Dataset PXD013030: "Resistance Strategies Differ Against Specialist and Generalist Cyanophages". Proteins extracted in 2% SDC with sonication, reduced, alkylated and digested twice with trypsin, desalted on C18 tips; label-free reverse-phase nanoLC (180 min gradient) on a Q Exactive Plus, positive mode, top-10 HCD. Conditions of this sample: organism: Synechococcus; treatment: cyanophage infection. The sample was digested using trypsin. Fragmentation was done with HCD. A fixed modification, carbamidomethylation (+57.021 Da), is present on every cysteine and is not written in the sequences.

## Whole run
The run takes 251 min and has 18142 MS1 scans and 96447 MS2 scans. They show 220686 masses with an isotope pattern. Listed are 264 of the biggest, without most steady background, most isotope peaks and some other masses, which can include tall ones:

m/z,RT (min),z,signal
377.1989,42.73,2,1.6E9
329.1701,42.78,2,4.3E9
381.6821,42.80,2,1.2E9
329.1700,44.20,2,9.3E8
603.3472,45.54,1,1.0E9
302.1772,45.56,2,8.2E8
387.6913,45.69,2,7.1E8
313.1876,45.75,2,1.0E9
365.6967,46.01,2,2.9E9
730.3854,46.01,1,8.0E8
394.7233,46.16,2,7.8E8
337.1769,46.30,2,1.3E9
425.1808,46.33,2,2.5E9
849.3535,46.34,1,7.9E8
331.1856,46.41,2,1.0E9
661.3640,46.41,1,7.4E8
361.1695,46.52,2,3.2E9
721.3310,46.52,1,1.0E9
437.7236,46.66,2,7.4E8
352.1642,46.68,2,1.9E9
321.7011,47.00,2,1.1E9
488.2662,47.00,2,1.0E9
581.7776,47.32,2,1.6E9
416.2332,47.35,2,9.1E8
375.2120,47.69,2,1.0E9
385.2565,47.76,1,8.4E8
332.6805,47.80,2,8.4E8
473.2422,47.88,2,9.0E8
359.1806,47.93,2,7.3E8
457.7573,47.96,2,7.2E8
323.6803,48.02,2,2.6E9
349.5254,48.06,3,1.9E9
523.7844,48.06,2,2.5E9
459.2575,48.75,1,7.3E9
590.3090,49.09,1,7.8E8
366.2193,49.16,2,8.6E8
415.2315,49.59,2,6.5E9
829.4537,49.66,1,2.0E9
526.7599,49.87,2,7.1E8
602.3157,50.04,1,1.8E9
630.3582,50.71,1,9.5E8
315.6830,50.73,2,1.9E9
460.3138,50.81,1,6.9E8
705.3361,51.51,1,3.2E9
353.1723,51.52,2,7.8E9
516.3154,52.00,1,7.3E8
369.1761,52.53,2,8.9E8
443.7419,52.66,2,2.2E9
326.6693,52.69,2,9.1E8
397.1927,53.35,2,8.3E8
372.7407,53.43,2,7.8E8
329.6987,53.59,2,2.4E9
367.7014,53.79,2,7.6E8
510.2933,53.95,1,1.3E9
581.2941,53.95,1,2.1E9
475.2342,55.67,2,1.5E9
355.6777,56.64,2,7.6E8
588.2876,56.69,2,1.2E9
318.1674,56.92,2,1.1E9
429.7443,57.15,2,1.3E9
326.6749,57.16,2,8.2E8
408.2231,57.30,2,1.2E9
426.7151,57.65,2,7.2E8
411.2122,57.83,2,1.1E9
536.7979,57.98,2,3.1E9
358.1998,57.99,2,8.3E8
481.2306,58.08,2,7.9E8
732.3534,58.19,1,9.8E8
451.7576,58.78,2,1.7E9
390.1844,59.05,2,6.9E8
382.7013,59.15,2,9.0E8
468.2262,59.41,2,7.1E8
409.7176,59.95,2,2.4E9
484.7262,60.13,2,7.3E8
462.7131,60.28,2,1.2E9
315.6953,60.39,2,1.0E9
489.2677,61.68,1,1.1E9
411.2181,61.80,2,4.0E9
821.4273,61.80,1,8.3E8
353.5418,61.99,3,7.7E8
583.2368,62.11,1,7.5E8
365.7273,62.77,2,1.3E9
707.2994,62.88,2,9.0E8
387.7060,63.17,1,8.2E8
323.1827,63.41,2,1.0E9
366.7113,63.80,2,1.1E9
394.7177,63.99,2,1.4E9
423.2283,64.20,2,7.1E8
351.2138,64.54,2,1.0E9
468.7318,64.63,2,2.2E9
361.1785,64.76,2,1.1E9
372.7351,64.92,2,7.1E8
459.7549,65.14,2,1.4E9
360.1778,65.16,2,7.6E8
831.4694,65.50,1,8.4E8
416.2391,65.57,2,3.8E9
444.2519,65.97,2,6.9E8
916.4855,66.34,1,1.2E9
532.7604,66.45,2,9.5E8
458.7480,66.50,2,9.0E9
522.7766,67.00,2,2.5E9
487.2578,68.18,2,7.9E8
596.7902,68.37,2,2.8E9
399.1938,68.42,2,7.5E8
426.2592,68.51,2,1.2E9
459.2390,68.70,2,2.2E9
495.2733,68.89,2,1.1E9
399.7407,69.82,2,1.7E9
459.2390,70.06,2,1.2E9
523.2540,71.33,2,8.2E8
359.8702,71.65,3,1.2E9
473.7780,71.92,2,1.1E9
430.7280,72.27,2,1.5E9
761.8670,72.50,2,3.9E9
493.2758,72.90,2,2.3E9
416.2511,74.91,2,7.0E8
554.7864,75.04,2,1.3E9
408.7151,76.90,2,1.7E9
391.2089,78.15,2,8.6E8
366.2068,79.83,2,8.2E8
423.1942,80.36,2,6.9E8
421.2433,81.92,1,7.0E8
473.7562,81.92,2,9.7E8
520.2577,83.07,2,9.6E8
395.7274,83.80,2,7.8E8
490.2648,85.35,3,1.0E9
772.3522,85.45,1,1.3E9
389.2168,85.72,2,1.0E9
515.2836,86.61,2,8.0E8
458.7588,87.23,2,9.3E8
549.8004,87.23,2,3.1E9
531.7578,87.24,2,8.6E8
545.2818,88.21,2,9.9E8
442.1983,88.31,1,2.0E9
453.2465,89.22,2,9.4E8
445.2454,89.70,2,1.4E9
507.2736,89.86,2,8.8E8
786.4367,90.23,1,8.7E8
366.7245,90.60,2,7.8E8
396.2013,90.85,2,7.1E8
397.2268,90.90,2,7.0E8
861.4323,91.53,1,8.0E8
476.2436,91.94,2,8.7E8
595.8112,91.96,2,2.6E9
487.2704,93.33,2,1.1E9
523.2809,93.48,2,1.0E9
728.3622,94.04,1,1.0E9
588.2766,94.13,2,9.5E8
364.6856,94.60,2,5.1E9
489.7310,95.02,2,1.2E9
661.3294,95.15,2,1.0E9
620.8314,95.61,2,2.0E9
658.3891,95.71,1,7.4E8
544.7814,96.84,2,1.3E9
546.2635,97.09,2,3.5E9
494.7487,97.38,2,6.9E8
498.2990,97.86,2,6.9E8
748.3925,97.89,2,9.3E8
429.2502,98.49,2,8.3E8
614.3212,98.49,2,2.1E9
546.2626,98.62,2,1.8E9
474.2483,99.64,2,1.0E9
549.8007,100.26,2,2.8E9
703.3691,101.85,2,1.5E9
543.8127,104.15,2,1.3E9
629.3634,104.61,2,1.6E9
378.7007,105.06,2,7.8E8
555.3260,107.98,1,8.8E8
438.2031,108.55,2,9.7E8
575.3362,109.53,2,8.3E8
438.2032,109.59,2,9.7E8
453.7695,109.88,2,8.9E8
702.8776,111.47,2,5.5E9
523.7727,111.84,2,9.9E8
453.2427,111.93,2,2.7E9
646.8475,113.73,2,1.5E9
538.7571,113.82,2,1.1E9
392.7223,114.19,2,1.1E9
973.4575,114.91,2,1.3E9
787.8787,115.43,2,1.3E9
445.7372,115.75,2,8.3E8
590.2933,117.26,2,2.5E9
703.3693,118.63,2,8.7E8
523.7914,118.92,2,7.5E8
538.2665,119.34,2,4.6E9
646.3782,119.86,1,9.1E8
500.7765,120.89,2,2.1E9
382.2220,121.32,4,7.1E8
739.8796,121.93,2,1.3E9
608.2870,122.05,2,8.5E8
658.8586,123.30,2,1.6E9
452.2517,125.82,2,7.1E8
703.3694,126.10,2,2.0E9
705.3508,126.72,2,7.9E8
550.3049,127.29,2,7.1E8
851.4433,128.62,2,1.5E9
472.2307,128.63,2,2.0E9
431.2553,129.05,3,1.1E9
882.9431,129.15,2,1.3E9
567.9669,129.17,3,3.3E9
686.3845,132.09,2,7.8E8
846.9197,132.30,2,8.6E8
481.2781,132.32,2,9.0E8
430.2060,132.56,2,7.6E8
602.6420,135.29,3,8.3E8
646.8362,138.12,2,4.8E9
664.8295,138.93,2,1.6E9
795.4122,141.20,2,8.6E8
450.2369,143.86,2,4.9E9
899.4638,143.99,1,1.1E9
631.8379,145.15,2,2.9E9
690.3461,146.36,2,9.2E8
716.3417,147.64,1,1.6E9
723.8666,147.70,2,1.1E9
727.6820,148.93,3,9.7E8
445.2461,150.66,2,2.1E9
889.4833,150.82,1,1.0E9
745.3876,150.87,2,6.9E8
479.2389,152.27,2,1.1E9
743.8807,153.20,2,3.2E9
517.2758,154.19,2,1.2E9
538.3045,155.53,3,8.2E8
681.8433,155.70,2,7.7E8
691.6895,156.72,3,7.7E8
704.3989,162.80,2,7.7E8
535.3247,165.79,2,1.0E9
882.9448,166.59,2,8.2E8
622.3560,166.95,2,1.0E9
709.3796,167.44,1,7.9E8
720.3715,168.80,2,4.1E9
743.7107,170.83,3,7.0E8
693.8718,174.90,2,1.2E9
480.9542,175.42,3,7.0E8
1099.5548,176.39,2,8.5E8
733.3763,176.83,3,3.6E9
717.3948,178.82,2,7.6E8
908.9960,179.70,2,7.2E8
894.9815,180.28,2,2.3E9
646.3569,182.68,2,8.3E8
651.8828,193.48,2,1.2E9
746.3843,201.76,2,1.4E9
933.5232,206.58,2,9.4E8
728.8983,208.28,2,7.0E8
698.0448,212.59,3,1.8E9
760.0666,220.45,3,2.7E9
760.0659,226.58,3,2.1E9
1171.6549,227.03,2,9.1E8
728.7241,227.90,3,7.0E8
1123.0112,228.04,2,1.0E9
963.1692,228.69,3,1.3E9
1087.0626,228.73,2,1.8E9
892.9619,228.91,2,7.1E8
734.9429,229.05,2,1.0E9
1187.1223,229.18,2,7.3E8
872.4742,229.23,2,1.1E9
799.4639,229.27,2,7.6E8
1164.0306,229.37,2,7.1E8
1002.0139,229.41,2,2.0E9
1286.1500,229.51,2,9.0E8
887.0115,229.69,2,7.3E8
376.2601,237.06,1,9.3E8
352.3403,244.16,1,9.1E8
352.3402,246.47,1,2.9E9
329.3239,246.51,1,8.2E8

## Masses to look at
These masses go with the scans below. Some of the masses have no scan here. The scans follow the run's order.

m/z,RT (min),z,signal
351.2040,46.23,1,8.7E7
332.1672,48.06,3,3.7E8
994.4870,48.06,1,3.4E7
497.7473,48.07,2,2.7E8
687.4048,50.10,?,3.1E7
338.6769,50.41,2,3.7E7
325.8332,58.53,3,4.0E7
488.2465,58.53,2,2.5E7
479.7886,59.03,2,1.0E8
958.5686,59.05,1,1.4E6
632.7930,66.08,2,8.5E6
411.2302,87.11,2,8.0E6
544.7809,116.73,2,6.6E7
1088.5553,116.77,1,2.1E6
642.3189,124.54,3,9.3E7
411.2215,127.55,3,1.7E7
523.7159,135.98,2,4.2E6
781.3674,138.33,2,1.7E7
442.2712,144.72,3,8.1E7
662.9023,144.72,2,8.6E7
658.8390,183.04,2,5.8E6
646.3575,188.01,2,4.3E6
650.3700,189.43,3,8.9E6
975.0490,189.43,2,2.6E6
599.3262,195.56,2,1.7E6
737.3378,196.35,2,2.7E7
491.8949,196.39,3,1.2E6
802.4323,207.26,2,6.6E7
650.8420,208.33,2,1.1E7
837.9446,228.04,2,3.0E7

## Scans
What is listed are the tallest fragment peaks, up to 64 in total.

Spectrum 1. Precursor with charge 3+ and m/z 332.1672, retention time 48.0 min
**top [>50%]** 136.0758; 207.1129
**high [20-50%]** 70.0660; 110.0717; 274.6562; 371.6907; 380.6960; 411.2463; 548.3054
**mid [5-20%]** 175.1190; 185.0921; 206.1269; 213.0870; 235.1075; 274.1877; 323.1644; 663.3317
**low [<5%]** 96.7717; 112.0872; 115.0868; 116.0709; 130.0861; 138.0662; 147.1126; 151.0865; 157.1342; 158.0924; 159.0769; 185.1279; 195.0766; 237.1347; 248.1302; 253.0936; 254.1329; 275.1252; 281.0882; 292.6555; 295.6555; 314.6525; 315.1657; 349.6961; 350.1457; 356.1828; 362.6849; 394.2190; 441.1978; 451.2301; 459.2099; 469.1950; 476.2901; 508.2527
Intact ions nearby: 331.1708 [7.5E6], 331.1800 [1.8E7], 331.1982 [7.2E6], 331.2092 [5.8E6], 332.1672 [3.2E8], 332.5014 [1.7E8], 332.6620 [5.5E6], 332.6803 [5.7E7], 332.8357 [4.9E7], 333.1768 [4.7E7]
Hits: {"AYPDHHVR": 0.99}
What each peak is: 70.0660 (immonium P), 110.0717 (immonium H), 112.0872 (immonium R-NH3), 136.0758 (immonium Y), 158.0924 (y1-NH3), 175.1190 (y1), 185.0921 (internal-PD-CO), 206.1269 (y3^2), 207.1129 (a2), 213.0870 (internal-PD), 235.1075 (b2), 237.1347 (internal-HV), 253.0936 (internal-DH), 254.1329 (y6^3), 274.1877 (y2), 274.6562 (y4^2), 275.1252 (internal-HH), 323.1644 (y5-H2O^2), 350.1457 (internal-PDH), 371.6907 (y6-H2O^2), 380.6960 (y6^2), 394.2190 (y3-NH3), 411.2463 (y3), 548.3054 (y4), 663.3317 (y5)

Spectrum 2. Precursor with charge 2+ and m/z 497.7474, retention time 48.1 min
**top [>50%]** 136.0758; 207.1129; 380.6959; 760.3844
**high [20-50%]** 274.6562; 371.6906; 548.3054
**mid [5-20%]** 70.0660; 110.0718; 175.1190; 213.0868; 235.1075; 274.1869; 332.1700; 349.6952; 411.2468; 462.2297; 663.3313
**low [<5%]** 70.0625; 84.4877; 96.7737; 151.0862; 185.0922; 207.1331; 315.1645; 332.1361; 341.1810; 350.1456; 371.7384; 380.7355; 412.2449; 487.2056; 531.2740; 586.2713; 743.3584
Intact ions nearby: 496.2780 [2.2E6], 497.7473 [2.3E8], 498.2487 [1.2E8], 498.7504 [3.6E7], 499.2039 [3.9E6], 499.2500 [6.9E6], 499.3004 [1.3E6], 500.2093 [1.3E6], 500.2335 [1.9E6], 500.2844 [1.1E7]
Same neutral mass as scan 1, in a different charge state and at about the same time. Recurring here: scan 1's b2, y1, y2, y3, y4, y4^2, y5 and y6^2.
Hits: {"AYPDHHVR": 0.99}
What each peak is: 70.0660 (immonium P), 110.0718 (immonium H), 136.0758 (immonium Y), 175.1190 (y1), 185.0922 (internal-PD-CO), 207.1129 (a2), 213.0868 (internal-PD), 235.1075 (b2), 274.1869 (y2), 274.6562 (y4^2), 332.1700 (y5^2), 350.1456 (internal-PDH), 371.6906 (y6-H2O^2), 380.6959 (y6^2), 411.2468 (y3), 462.2297 (y7^2), 487.2056 (internal-PDHH), 531.2740 (y4-NH3), 548.3054 (y4), 586.2713 (internal-PDHHV), 663.3313 (y5), 743.3584 (y6-NH3), 760.3844 (y6)

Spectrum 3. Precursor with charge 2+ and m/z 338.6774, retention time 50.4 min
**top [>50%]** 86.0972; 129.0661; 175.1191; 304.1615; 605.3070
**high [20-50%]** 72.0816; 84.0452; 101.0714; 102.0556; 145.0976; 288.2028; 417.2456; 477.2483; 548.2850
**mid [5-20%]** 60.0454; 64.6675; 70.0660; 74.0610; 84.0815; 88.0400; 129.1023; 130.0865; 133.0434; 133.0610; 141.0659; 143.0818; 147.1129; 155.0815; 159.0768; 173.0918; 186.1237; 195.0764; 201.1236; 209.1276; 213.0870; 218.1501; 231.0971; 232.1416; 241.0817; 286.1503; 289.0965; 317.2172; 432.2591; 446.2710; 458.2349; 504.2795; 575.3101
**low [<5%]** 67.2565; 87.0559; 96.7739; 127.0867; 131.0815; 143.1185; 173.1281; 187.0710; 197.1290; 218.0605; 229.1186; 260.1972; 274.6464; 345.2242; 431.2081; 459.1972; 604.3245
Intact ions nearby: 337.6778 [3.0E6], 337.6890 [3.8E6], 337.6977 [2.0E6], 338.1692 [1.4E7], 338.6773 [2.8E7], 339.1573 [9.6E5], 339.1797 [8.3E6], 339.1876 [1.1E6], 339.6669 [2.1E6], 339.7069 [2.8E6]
Hits: {"AGACGLK": 0.95}
What each peak is: 84.0815 (immonium K-NH3), 86.0972 (immonium L/I), 101.0714 (a2), 129.0661 (b2), 129.1023 (y1-H2O), 130.0865 (y1-NH3), 133.0434 (immonium C(cam)), 147.1129 (y1), 260.1972 (y2), 274.6464 (y5^2), 289.0965 (internal-GAC), 317.2172 (y3), 477.2483 (y4), 548.2850 (y5), 605.3070 (y6)

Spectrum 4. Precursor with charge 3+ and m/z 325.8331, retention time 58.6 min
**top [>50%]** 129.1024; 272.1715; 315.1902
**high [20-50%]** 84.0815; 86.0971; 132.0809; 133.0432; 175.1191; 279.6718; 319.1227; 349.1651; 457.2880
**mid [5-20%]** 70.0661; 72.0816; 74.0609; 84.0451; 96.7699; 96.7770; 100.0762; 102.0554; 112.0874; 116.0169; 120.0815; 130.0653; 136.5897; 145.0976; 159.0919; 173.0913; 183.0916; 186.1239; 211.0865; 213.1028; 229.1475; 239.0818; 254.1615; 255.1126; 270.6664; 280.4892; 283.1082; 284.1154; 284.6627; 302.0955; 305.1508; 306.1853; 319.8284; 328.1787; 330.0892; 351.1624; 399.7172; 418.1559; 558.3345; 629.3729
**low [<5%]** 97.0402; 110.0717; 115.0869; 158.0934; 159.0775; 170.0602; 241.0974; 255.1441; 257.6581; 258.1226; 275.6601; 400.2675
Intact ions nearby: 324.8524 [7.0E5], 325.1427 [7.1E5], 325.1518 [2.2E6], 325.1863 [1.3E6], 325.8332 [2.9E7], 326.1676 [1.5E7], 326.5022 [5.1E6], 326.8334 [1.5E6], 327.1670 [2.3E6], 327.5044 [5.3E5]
Hits: {"CWATGKPR": 0.99}
What each peak is: 70.0661 (immonium P), 74.0609 (immonium T), 84.0815 (immonium K-NH3), 112.0874 (immonium R-NH3), 133.0432 (a1), 136.5897 (y2^2), 145.0976 (internal-AT-CO), 158.0934 (y1-NH3), 159.0775 (internal-TG), 159.0919 (immonium W), 173.0913 (internal-AT), 175.1191 (y1), 186.1239 (internal-GK), 229.1475 (y4^2), 254.1615 (y2-H2O), 255.1441 (y2-NH3), 258.1226 (internal-WA), 270.6664 (y5-H2O^2), 272.1715 (y2), 279.6718 (y5^2), 306.1853 (y6-H2O^2), 315.1902 (y6^2), 319.1227 (a2), 319.8284 (p-H2O^3), 399.7172 (y7-NH3^2), 400.2675 (y3), 418.1559 (b3), 457.2880 (y4), 558.3345 (y5), 629.3729 (y6)

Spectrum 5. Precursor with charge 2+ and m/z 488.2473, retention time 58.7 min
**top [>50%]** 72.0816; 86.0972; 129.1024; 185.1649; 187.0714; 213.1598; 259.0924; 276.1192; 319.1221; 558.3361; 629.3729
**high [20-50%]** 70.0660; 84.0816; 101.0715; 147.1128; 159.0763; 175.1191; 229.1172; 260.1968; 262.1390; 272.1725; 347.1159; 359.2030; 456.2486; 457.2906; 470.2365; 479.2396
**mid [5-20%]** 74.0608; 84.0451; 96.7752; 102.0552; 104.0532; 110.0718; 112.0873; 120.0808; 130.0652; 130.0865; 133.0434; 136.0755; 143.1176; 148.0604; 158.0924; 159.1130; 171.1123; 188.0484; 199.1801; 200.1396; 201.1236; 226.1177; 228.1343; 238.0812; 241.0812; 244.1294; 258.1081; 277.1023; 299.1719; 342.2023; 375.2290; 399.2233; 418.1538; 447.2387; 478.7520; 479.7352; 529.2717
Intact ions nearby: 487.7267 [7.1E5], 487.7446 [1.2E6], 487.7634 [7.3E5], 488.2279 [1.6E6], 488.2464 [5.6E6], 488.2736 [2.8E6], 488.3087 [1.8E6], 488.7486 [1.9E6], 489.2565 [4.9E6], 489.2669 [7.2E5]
The same neutral mass as scan 4, at another charge and at about the same time. Recurring here: that scan's b3, y1, y2, y4, y5 and y6.
Hits: {"CWATGKPR": 0.95}
What each peak is: 70.0660 (immonium P), 74.0608 (immonium T), 84.0816 (immonium K-NH3), 112.0873 (immonium R-NH3), 133.0434 (a1), 158.0924 (y1-NH3), 175.1191 (y1), 272.1725 (y2), 319.1221 (a2), 347.1159 (b2), 399.2233 (y7-H2O^2), 418.1538 (b3), 457.2906 (y4), 479.2396 (p-H2O^2), 479.7352 (p-NH3^2), 558.3361 (y5), 629.3729 (y6)

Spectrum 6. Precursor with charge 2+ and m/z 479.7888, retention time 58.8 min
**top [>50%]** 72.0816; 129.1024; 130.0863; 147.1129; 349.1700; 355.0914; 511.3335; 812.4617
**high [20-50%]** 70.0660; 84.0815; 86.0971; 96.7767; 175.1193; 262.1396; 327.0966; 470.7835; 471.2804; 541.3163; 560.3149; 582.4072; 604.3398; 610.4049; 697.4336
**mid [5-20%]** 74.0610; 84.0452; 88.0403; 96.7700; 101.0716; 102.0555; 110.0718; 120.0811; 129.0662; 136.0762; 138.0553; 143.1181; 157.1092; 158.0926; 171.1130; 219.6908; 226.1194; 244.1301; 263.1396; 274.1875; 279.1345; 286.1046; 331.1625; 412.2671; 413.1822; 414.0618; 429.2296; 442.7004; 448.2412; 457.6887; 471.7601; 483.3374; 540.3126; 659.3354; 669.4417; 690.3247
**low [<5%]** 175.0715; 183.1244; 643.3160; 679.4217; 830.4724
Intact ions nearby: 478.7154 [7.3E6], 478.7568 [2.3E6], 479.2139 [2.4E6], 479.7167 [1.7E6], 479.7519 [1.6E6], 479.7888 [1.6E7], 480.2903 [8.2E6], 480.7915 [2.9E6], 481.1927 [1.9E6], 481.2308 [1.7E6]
Hits: {"RVGVVVSDK": 0.99}
What each peak is: 72.0816 (immonium V), 84.0815 (immonium K-NH3), 88.0403 (immonium D), 129.1024 (y1-H2O), 130.0863 (y1-NH3), 147.1129 (y1), 244.1301 (y2-H2O), 262.1396 (y2), 331.1625 (y3-H2O), 349.1700 (y3), 412.2671 (b4), 448.2412 (y4), 470.7835 (p-H2O^2), 471.2804 (p-NH3^2), 483.3374 (a5), 511.3335 (b5), 582.4072 (a6), 610.4049 (b6), 669.4417 (a7), 679.4217 (b7-H2O), 697.4336 (b7), 812.4617 (b8)

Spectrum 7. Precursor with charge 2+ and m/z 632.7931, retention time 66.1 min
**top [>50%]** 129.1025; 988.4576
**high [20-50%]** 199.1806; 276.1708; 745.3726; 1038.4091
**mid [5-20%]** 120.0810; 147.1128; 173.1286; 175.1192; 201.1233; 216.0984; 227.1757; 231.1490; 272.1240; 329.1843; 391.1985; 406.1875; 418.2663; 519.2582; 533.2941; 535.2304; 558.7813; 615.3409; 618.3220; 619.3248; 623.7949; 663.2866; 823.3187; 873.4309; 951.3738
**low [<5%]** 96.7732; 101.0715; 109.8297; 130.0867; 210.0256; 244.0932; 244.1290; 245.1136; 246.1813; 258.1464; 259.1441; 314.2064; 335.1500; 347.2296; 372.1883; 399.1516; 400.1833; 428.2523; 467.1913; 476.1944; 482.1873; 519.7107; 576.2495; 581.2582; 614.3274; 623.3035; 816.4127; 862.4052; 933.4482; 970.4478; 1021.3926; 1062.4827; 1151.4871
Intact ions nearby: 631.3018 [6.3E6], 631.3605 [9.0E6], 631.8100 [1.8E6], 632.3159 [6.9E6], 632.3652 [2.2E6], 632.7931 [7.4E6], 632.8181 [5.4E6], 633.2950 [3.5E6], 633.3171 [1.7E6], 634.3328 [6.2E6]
Hits: {"ILSQCQEACR": 0.99}
What each peak is: 101.0715 (immonium Q), 175.1192 (y1), 199.1806 (a2), 227.1757 (b2), 314.2064 (b3), 329.1843 (internal-LSQ), 335.1500 (y2), 406.1875 (y3), 467.1913 (y7-H2O^2), 476.1944 (y7^2), 519.7107 (y8^2), 535.2304 (y4), 576.2495 (y9^2), 623.7949 (p-H2O^2), 663.2866 (y5), 823.3187 (y6), 951.3738 (y7), 1021.3926 (y8-NH3), 1038.4091 (y8), 1151.4871 (y9)

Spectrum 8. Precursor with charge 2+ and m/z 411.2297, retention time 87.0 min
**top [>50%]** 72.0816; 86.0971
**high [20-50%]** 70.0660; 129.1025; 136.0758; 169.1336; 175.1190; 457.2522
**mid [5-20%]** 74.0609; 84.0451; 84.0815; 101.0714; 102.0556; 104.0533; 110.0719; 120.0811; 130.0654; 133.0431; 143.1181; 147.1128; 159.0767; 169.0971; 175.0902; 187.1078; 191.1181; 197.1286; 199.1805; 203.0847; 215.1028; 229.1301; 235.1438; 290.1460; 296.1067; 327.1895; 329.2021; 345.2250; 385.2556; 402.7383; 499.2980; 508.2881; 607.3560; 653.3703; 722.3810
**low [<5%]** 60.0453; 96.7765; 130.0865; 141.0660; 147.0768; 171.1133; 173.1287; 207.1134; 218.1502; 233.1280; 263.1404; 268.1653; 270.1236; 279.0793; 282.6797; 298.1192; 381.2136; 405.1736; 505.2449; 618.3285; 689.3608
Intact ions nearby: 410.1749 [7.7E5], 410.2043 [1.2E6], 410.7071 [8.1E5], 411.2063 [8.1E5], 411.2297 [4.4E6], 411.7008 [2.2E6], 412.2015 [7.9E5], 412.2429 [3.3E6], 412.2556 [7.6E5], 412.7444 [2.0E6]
Hits: {"VDVYVAR": 0.99}
What each peak is: 72.0816 (immonium V), 136.0758 (immonium Y), 175.1190 (y1), 187.1078 (a2), 215.1028 (b2), 229.1301 (y2-NH3), 345.2250 (y3), 508.2881 (y4), 607.3560 (y5), 722.3810 (y6)

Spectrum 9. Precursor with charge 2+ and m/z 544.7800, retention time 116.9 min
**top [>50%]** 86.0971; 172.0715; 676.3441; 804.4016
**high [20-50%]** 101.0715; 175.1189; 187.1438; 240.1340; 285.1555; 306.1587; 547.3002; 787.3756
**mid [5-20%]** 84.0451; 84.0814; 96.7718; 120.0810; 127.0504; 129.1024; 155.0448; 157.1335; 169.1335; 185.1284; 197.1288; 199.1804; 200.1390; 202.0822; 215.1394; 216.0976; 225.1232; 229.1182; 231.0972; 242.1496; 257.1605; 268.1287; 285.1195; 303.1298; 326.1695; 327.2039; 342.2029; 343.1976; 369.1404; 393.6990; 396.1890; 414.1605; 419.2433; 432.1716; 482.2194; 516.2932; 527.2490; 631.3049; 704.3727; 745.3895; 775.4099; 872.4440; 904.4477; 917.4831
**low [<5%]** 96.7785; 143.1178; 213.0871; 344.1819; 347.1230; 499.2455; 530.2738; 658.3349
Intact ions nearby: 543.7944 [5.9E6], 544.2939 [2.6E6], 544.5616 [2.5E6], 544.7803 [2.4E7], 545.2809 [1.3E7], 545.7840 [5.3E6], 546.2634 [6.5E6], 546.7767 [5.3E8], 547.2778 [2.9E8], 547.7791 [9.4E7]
Hits: {"GNLQEQLMR": 0.99}
What each peak is: 84.0451 (immonium E-H2O), 86.0971 (immonium L/I), 101.0715 (immonium Q), 155.0448 (b2-NH3), 172.0715 (b2), 175.1189 (y1), 242.1496 (internal-LQ), 257.1605 (a3), 268.1287 (b3-NH3), 285.1555 (b3), 306.1587 (y2), 393.6990 (y6-H2O^2), 396.1890 (b4-NH3), 419.2433 (y3), 530.2738 (y4-NH3), 547.3002 (y4), 658.3349 (y5-H2O), 676.3441 (y5), 787.3756 (y6-NH3), 804.4016 (y6), 917.4831 (y7)

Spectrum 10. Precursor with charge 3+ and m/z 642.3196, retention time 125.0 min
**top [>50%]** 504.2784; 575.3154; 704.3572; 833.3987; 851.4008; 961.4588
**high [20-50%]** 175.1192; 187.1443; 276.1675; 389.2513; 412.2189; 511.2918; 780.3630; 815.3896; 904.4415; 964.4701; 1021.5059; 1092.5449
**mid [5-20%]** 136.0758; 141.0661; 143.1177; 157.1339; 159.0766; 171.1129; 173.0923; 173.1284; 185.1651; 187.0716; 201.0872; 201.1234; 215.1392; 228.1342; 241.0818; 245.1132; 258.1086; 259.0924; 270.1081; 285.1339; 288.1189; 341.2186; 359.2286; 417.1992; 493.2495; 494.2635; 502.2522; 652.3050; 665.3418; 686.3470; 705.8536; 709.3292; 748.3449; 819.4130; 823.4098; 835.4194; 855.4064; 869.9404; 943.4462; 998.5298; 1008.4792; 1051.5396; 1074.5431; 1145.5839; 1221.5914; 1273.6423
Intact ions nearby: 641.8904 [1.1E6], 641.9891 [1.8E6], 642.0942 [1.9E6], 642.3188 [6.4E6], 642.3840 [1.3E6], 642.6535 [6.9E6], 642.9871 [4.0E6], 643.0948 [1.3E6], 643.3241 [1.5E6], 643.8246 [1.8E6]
Hits: {"FSM[+15.9949]GLIADIQSP[+15.9949]DLETR": 0.35, "none of these": 0.65}
What each peak is: 175.1192 (y1), 276.1675 (y2), 417.1992 (y7^2), 665.3418 (b6), 815.3896 (y7-H2O), 833.3987 (y7), 851.4008 (b8), 943.4462 (y8-H2O), 961.4588 (y8), 964.4701 (b9), 1074.5431 (y9), 1092.5449 (b10)

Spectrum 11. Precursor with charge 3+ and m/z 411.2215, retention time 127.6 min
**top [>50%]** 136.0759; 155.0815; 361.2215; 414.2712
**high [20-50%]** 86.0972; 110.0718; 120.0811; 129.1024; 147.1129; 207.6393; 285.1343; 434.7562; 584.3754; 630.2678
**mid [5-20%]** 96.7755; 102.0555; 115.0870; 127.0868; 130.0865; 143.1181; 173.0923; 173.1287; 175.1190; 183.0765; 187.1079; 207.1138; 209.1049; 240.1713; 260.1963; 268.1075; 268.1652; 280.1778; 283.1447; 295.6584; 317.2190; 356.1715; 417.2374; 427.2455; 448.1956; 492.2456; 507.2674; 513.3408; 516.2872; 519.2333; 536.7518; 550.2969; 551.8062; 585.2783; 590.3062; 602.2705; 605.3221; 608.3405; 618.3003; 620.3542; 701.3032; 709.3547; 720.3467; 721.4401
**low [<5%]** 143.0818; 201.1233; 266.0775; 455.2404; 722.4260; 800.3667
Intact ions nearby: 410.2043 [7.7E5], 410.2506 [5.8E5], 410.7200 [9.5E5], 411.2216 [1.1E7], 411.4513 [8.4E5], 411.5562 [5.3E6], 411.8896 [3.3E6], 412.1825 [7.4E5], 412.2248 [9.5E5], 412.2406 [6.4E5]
Hits: {"EAYFHAVPGLK": 0.50, "EAYFHAVPGIK": 0.50}
Mass alone cannot separate the I and L versions.
What each peak is for the leading candidate: 86.0972 (immonium L/I), 102.0555 (a1), 110.0718 (immonium H), 120.0811 (immonium F), 127.0868 (internal-PG-CO), 129.1024 (y1-H2O), 130.0865 (y1-NH3), 136.0759 (immonium Y), 147.1129 (y1), 155.0815 (internal-PG), 173.0923 (a2), 183.0765 (b2-H2O), 207.6393 (y4^2), 209.1049 (internal-HA), 260.1963 (y2), 268.1652 (internal-AVP), 285.1343 (internal-FH), 317.2190 (y3), 356.1715 (internal-FHA), 361.2215 (y7^2), 414.2712 (y4), 434.7562 (y8^2), 448.1956 (internal-YFH), 455.2404 (internal-FHAV), 513.3408 (y5), 516.2872 (y9^2), 519.2333 (internal-AYFH), 551.8062 (y10^2), 584.3754 (y6), 630.2678 (b5-H2O), 701.3032 (b6-H2O), 721.4401 (y7), 800.3667 (b7-H2O)

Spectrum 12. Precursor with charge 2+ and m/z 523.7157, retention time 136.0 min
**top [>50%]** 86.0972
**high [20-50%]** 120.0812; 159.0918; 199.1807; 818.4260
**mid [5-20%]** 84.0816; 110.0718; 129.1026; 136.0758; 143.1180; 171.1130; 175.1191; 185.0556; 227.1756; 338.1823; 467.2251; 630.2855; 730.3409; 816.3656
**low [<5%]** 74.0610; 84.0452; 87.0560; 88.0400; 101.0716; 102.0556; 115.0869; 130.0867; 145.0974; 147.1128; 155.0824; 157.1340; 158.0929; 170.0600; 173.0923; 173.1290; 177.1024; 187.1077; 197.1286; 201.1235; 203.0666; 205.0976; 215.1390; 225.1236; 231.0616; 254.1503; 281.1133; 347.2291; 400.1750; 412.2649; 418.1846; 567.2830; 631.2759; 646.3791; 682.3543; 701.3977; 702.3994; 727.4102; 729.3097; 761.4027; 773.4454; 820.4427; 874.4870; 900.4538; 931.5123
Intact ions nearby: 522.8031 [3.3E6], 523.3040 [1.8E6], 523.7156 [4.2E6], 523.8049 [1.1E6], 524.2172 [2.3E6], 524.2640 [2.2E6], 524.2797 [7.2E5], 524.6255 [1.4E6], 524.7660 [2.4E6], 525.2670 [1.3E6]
Hits: {"DDWYEYR": 0.85, "none of these": 0.15}
What each peak is: 84.0452 (immonium E-H2O), 88.0400 (a1), 102.0556 (immonium E), 136.0758 (immonium Y), 158.0929 (y1-NH3), 159.0918 (immonium W), 175.1191 (y1), 203.0666 (a2), 231.0616 (b2), 338.1823 (y2), 400.1750 (y5-NH3^2), 467.2251 (y3), 630.2855 (y4), 816.3656 (y5)

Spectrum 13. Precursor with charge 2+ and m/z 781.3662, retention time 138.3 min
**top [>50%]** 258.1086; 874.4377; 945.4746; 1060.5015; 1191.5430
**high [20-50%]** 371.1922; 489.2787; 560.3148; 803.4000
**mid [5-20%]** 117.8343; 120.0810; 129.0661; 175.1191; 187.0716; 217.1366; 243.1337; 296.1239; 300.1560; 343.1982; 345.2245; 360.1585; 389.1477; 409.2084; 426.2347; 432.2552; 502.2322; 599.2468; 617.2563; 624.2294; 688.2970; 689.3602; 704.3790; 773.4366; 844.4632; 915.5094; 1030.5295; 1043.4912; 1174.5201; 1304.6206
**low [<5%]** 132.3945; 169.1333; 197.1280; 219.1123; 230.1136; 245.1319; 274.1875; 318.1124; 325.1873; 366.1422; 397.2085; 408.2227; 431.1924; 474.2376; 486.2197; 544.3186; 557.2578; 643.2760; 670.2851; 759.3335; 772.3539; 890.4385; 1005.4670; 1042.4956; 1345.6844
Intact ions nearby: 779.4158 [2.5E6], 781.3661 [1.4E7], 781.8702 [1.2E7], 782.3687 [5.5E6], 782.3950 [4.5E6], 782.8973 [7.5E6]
Hits: {"AGELMDAANEAGSAVR": 0.99}
What each peak is: 129.0661 (b2), 175.1191 (y1), 187.0716 (internal-GE), 217.1366 (internal-LM-CO), 230.1136 (a3), 243.1337 (internal-EL), 245.1319 (internal-LM), 258.1086 (b3), 274.1875 (y2), 300.1560 (internal-GEL), 318.1124 (internal-MDA), 343.1982 (a4), 345.2245 (y3), 360.1585 (internal-LMD), 371.1922 (b4), 389.1477 (internal-MDAA), 431.1924 (internal-GELM), 432.2552 (y4), 474.2376 (a5), 489.2787 (y5), 502.2322 (b5), 560.3148 (y6), 599.2468 (b6-H2O), 617.2563 (b6), 670.2851 (b7-H2O), 688.2970 (b7), 689.3602 (y7), 759.3335 (b8), 803.4000 (y8), 874.4377 (y9), 945.4746 (y10), 1042.4956 (y11-H2O), 1060.5015 (y11), 1174.5201 (y12-NH3), 1191.5430 (y12), 1304.6206 (y13)

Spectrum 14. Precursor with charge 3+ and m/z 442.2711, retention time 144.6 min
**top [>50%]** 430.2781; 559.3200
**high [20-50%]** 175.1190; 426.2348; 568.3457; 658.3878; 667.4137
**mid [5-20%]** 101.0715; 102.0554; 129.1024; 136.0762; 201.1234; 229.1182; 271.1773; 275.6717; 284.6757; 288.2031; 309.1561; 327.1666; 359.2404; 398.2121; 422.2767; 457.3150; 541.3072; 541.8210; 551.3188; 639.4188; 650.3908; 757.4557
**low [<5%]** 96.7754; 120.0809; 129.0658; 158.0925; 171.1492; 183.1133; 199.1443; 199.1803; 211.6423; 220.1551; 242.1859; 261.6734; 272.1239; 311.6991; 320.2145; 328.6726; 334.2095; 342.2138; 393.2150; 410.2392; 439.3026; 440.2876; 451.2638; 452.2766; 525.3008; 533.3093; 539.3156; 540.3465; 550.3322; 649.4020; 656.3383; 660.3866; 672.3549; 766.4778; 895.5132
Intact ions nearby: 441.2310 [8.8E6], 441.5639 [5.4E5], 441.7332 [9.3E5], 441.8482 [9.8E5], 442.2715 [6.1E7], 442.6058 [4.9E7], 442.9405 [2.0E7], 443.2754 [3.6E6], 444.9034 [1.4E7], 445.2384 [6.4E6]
Hits: {"KLPTQVVEAALR": 0.99}
What each peak is: 101.0715 (immonium Q), 102.0554 (immonium E), 158.0925 (y1-NH3), 171.1492 (internal-VV-CO), 175.1190 (y1), 199.1443 (internal-VV), 201.1234 (internal-VE-CO), 211.6423 (b4-H2O^2), 229.1182 (internal-VE), 242.1859 (b2), 271.1773 (y2-NH3), 272.1239 (internal-EAA), 275.6717 (b5-H2O^2), 284.6757 (b5^2), 288.2031 (y2), 309.1561 (internal-PTQ-H2O), 327.1666 (internal-PTQ), 334.2095 (b6^2), 342.2138 (y3-NH3), 359.2404 (y3), 422.2767 (b4-H2O), 426.2348 (internal-PTQV), 430.2781 (y4), 440.2876 (b4), 525.3008 (internal-PTQVV), 533.3093 (y10-H2O^2), 540.3465 (a5), 541.3072 (y5-H2O), 550.3322 (b5-H2O), 551.3188 (b5-NH3), 559.3200 (y5), 568.3457 (b5), 639.4188 (a6), 649.4020 (b6-H2O), 650.3908 (b6-NH3), 658.3878 (y6), 667.4137 (b6), 757.4557 (y7), 766.4778 (b7)

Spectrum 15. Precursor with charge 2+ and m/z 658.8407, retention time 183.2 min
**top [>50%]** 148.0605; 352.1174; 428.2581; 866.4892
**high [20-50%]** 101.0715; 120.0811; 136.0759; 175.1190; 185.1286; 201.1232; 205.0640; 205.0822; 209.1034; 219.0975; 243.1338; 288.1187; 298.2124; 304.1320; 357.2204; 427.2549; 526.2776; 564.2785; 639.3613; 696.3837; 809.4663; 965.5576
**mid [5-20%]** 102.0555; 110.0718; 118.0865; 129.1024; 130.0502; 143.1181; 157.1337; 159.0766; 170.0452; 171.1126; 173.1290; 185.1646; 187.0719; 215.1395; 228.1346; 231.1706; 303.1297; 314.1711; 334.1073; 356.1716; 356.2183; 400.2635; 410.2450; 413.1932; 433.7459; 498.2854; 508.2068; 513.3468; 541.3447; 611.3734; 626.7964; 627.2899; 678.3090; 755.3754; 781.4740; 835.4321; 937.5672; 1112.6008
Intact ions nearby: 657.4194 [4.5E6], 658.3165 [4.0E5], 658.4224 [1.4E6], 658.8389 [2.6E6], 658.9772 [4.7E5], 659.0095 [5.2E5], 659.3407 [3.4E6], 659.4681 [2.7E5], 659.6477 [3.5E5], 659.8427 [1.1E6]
Hits: {"AHFGLIGLGVM[+15.9949]GE": 0.99}
What each peak is: 102.0555 (immonium E), 110.0718 (immonium H), 120.0811 (immonium F), 130.0502 (y1-H2O), 143.1181 (internal-GL-CO), 148.0605 (y1), 171.1126 (internal-GL), 187.0719 (y2-H2O), 205.0640 (internal-M[+15.9949]G), 205.0822 (y2), 209.1034 (b2), 228.1346 (internal-GLG), 288.1187 (y3-CH4SO), 304.1320 (internal-GVM[+15.9949]), 334.1073 (y3-H2O), 352.1174 (y3), 356.1716 (b3), 413.1932 (b4), 433.7459 (b9^2), 498.2854 (a5), 508.2068 (y5), 526.2776 (b5), 639.3613 (b6), 678.3090 (y7), 696.3837 (b7), 781.4740 (a8), 809.4663 (b8), 866.4892 (b9), 937.5672 (a10), 965.5576 (b10), 1112.6008 (b11)

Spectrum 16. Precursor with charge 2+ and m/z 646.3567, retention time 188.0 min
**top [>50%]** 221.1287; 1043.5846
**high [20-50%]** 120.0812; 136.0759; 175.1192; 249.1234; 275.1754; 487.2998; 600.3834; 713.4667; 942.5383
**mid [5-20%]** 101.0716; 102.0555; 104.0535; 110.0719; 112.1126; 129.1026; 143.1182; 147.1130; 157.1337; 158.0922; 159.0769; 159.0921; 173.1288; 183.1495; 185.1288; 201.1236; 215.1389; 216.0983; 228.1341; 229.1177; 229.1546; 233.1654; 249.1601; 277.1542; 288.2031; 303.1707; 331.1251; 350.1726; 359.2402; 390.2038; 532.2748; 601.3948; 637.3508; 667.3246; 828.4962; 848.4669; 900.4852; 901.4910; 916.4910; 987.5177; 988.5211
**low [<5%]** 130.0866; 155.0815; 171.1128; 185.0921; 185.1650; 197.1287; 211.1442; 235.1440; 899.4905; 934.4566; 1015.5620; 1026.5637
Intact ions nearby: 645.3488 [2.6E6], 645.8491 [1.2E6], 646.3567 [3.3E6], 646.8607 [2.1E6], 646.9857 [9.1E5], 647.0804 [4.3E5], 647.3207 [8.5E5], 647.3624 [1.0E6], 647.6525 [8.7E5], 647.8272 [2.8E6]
Hits: {"TFTNDLIQAIR": 0.99}
What each peak is: 101.0716 (immonium Q), 120.0812 (immonium F), 157.1337 (internal-AI-CO), 158.0922 (y1-NH3), 175.1192 (y1), 185.1288 (internal-AI), 201.1236 (internal-DL-CO), 216.0983 (internal-TN), 221.1287 (a2), 229.1177 (internal-DL), 249.1234 (b2), 288.2031 (y2), 331.1251 (internal-TND), 350.1726 (b3), 359.2402 (y3), 487.2998 (y4), 600.3834 (y5), 637.3508 (p-H2O^2), 713.4667 (y6), 828.4962 (y7), 942.5383 (y8), 1026.5637 (y9-NH3), 1043.5846 (y9)

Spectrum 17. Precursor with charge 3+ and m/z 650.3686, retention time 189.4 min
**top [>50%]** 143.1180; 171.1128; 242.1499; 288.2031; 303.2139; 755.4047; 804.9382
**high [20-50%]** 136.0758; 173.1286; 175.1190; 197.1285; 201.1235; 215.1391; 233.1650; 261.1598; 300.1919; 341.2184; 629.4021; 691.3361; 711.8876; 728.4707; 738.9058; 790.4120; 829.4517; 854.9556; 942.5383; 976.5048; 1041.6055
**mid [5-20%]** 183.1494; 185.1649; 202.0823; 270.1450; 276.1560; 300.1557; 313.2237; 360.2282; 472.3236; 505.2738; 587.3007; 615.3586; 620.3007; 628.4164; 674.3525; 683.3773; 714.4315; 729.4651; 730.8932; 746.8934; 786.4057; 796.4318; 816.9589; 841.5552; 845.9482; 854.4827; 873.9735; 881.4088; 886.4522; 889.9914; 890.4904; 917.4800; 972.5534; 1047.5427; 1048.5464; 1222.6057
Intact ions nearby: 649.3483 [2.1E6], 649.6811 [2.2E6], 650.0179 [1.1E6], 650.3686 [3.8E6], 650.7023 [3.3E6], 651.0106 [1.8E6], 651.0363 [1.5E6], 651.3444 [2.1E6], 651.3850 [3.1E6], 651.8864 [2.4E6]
Hits: {"GIAVVSGGTDNHLVLLDLR": 0.99}
What each peak is: 143.1180 (a2), 171.1128 (b2), 175.1190 (y1), 202.0823 (internal-SGG), 242.1499 (b3), 288.2031 (y2), 313.2237 (a4), 341.2184 (b4), 629.4021 (y5), 683.3773 (y12^2), 711.8876 (y13^2), 728.4707 (y6), 746.8934 (y14-NH3^2), 755.4047 (y14^2), 796.4318 (y15-NH3^2), 804.9382 (y15^2), 841.5552 (y7), 889.9914 (y17^2), 890.4904 (y17^2 isotope)

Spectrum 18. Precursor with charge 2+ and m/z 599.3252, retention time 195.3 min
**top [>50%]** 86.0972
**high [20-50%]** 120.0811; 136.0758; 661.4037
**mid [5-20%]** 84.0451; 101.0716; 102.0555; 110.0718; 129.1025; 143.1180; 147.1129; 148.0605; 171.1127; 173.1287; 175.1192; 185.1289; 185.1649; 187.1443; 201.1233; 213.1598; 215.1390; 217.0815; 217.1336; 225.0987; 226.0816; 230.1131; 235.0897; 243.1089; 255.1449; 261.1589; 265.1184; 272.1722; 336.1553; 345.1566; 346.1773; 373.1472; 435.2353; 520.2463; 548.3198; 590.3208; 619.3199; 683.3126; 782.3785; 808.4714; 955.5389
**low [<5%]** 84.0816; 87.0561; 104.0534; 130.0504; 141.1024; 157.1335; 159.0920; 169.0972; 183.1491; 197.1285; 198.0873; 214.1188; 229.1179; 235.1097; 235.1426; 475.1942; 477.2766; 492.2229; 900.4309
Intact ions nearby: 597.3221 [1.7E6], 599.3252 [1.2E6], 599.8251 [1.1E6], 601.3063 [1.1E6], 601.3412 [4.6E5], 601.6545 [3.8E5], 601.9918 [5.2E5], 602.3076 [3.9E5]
Hits: {"QNFFLLYPR": 0.99}
What each peak is: 84.0451 (immonium Q-NH3), 86.0972 (immonium L/I), 87.0561 (immonium N), 101.0716 (a1), 120.0811 (immonium F), 136.0758 (immonium Y), 175.1192 (y1), 225.0987 (b2-H2O), 226.0816 (b2-NH3), 243.1089 (b2), 255.1449 (y2-NH3), 261.1589 (internal-FL), 272.1722 (y2), 373.1472 (b3-NH3), 435.2353 (y3), 548.3198 (y4), 590.3208 (p-H2O^2), 661.4037 (y5), 808.4714 (y6), 955.5389 (y7)

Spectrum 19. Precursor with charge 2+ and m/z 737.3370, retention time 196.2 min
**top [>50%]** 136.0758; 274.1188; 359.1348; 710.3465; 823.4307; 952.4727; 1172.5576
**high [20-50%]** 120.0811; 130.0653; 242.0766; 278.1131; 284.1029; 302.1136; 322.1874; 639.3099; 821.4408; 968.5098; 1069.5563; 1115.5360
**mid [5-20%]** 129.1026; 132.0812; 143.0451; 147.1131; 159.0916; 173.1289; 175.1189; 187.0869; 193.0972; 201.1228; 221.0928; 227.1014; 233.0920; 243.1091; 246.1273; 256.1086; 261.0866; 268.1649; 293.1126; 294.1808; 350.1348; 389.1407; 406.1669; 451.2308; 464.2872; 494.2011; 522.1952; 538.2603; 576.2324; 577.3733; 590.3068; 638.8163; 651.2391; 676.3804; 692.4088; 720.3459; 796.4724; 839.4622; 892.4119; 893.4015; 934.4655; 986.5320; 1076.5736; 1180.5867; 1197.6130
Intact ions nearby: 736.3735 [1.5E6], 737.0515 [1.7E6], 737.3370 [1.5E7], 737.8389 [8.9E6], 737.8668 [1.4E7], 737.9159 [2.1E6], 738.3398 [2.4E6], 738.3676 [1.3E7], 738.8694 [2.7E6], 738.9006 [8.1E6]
Hits: {"DWGYELATSEFR": 0.99}
What each peak is: 120.0811 (immonium F), 136.0758 (immonium Y), 159.0916 (immonium W), 175.1189 (y1), 193.0972 (internal-GY-CO), 221.0928 (internal-GY), 274.1188 (a2), 284.1029 (b2-H2O), 293.1126 (internal-YE), 302.1136 (b2), 322.1874 (y2), 350.1348 (internal-GYE), 359.1348 (b3), 451.2308 (y3), 494.2011 (a4), 522.1952 (b4), 538.2603 (y4), 639.3099 (y5), 651.2391 (b5), 710.3465 (y6), 823.4307 (y7), 934.4655 (y8-H2O), 952.4727 (y8), 1115.5360 (y9), 1172.5576 (y10)

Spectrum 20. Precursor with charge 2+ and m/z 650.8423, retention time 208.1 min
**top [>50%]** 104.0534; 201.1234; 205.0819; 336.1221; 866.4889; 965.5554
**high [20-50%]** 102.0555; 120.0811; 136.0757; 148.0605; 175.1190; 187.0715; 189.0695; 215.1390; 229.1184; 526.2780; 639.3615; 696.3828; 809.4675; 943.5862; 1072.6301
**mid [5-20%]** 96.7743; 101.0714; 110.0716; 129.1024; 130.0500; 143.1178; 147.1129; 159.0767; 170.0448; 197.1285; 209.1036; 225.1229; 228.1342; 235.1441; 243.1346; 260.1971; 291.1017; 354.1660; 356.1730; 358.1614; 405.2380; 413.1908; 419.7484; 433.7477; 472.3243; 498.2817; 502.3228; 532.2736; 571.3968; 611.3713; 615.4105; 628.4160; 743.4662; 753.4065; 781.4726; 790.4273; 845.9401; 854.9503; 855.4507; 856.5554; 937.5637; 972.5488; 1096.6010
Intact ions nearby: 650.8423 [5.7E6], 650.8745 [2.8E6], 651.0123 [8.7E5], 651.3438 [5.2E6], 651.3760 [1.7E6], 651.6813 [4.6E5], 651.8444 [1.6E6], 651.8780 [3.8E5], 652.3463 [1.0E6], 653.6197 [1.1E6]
Relative to scan 15, this peptide measures about 16.00 Da lighter. The peaks in common include scan 15's b6, b7, b8, b9, b9^2, b10, y1 and y2. Moved by the same mass: that scan's b11 to 1096.6010, y3 to 336.1221.
Hits: {"AHFGLIGLGVMGE": 0.99}
What each peak is: 102.0555 (immonium E), 104.0534 (immonium M), 110.0716 (immonium H), 120.0811 (immonium F), 130.0500 (y1-H2O), 148.0605 (y1), 187.0715 (y2-H2O), 189.0695 (internal-MG), 205.0819 (y2), 209.1036 (b2), 228.1342 (internal-GLG), 336.1221 (y3), 356.1730 (b3), 405.2380 (b8^2), 413.1908 (b4), 433.7477 (b9^2), 498.2817 (a5), 526.2780 (b5), 639.3615 (b6), 696.3828 (b7), 781.4726 (a8), 809.4675 (b8), 866.4889 (b9), 937.5637 (a10), 965.5554 (b10), 1096.6010 (b11)

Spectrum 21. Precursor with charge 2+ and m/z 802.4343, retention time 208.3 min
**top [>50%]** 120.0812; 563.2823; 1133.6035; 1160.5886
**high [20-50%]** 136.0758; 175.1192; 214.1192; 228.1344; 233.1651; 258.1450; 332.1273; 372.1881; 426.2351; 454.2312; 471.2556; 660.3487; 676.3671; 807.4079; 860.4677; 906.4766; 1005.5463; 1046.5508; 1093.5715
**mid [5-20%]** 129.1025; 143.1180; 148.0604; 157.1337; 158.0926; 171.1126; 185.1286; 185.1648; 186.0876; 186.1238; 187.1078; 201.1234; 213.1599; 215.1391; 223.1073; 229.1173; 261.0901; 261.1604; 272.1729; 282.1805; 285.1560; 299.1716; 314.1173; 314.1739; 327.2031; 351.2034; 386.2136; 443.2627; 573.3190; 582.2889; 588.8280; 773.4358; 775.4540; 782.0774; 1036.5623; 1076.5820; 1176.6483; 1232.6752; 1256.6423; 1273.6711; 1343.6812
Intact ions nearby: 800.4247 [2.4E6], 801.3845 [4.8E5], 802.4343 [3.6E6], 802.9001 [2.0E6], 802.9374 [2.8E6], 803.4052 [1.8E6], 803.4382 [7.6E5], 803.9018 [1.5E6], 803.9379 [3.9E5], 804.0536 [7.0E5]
Hits: {"EKAINWSLSGPMLR as its M+2 isotope": 0.90, "KEAINWSLSGPMLR as its M+2 isotope": 0.10}
Two adjacent residues could be the other way round.
What each peak is for the leading candidate: 158.0926 (y1-NH3), 175.1192 (y1), 258.1450 (b2), 299.1716 (internal-AIN), 573.3190 (y5), 660.3487 (y6), 773.4358 (y7), 860.4677 (y8), 1046.5508 (y9), 1160.5886 (y10), 1256.6423 (y11-NH3), 1273.6711 (y11)

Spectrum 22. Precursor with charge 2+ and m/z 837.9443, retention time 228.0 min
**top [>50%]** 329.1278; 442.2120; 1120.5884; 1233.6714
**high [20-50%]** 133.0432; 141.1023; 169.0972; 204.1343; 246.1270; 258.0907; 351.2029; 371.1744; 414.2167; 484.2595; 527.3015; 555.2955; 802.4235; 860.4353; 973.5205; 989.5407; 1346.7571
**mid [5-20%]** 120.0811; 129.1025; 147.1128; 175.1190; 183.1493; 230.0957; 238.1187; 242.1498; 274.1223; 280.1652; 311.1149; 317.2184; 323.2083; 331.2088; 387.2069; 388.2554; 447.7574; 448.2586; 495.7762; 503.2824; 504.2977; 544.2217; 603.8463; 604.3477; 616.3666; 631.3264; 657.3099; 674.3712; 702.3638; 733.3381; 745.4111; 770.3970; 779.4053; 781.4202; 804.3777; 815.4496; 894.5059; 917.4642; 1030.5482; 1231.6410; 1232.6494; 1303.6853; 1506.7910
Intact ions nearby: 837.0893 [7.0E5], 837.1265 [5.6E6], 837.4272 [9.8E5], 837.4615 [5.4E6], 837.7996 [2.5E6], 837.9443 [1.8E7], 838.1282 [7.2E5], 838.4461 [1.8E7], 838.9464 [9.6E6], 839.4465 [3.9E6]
Hits: {"APCIIFIDELDAIGK": 0.99}
What each peak is: 120.0811 (immonium F), 129.1025 (y1-H2O), 133.0432 (immonium C(cam)), 141.1023 (a2), 147.1128 (y1), 169.0972 (b2), 204.1343 (y2), 230.0957 (internal-PC-CO), 242.1498 (internal-AIG), 246.1270 (internal-CI-CO), 258.0907 (internal-PC), 274.1223 (internal-CI), 311.1149 (b3-H2O), 317.2184 (y3), 329.1278 (b3), 371.1744 (internal-PCI), 387.2069 (internal-CII), 388.2554 (y4), 414.2167 (a4), 442.2120 (b4), 484.2595 (internal-PCII), 503.2824 (y5), 527.3015 (a5), 555.2955 (b5), 616.3666 (y6), 631.3264 (internal-PCIIF), 674.3712 (a6), 702.3638 (b6), 745.4111 (y7), 802.4235 (y14^2), 815.4496 (b7), 860.4353 (y8), 973.5205 (y9), 1120.5884 (y10), 1233.6714 (y11), 1346.7571 (y12), 1506.7910 (y13)

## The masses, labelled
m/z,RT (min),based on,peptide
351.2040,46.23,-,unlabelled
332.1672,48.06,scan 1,AYPDHHVR
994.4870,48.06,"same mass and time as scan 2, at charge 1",AYPDHHVR
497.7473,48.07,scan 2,AYPDHHVR
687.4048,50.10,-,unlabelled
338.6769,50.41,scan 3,AGACGLK
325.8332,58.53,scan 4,CWATGKPR
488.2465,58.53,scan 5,CWATGKPR
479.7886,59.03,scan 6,RVGVVVSDK
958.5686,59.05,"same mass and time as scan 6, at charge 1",RVGVVVSDK
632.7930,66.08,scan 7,ILSQCQEACR
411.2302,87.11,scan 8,VDVYVAR
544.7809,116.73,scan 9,GNLQEQLMR
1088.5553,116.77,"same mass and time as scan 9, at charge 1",GNLQEQLMR
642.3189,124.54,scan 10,FSM[+15.9949]GLIADIQSP[+15.9949]DLETR (only a guess)
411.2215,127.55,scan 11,EAYFHAVPGLK (I or L uncertain)
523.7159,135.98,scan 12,DDWYEYR
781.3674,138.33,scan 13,AGELMDAANEAGSAVR
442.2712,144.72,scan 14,KLPTQVVEAALR
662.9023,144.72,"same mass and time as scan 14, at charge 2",KLPTQVVEAALR
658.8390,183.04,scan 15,AHFGLIGLGVM[+15.9949]GE
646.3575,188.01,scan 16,TFTNDLIQAIR
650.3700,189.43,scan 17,GIAVVSGGTDNHLVLLDLR
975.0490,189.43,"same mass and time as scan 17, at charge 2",GIAVVSGGTDNHLVLLDLR
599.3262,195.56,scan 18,QNFFLLYPR
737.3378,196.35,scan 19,DWGYELATSEFR
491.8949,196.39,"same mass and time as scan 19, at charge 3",DWGYELATSEFR
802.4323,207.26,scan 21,EKAINWSLSGPMLR as its M+2 isotope
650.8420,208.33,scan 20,AHFGLIGLGVMGE
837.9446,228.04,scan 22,APCIIFIDELDAIGK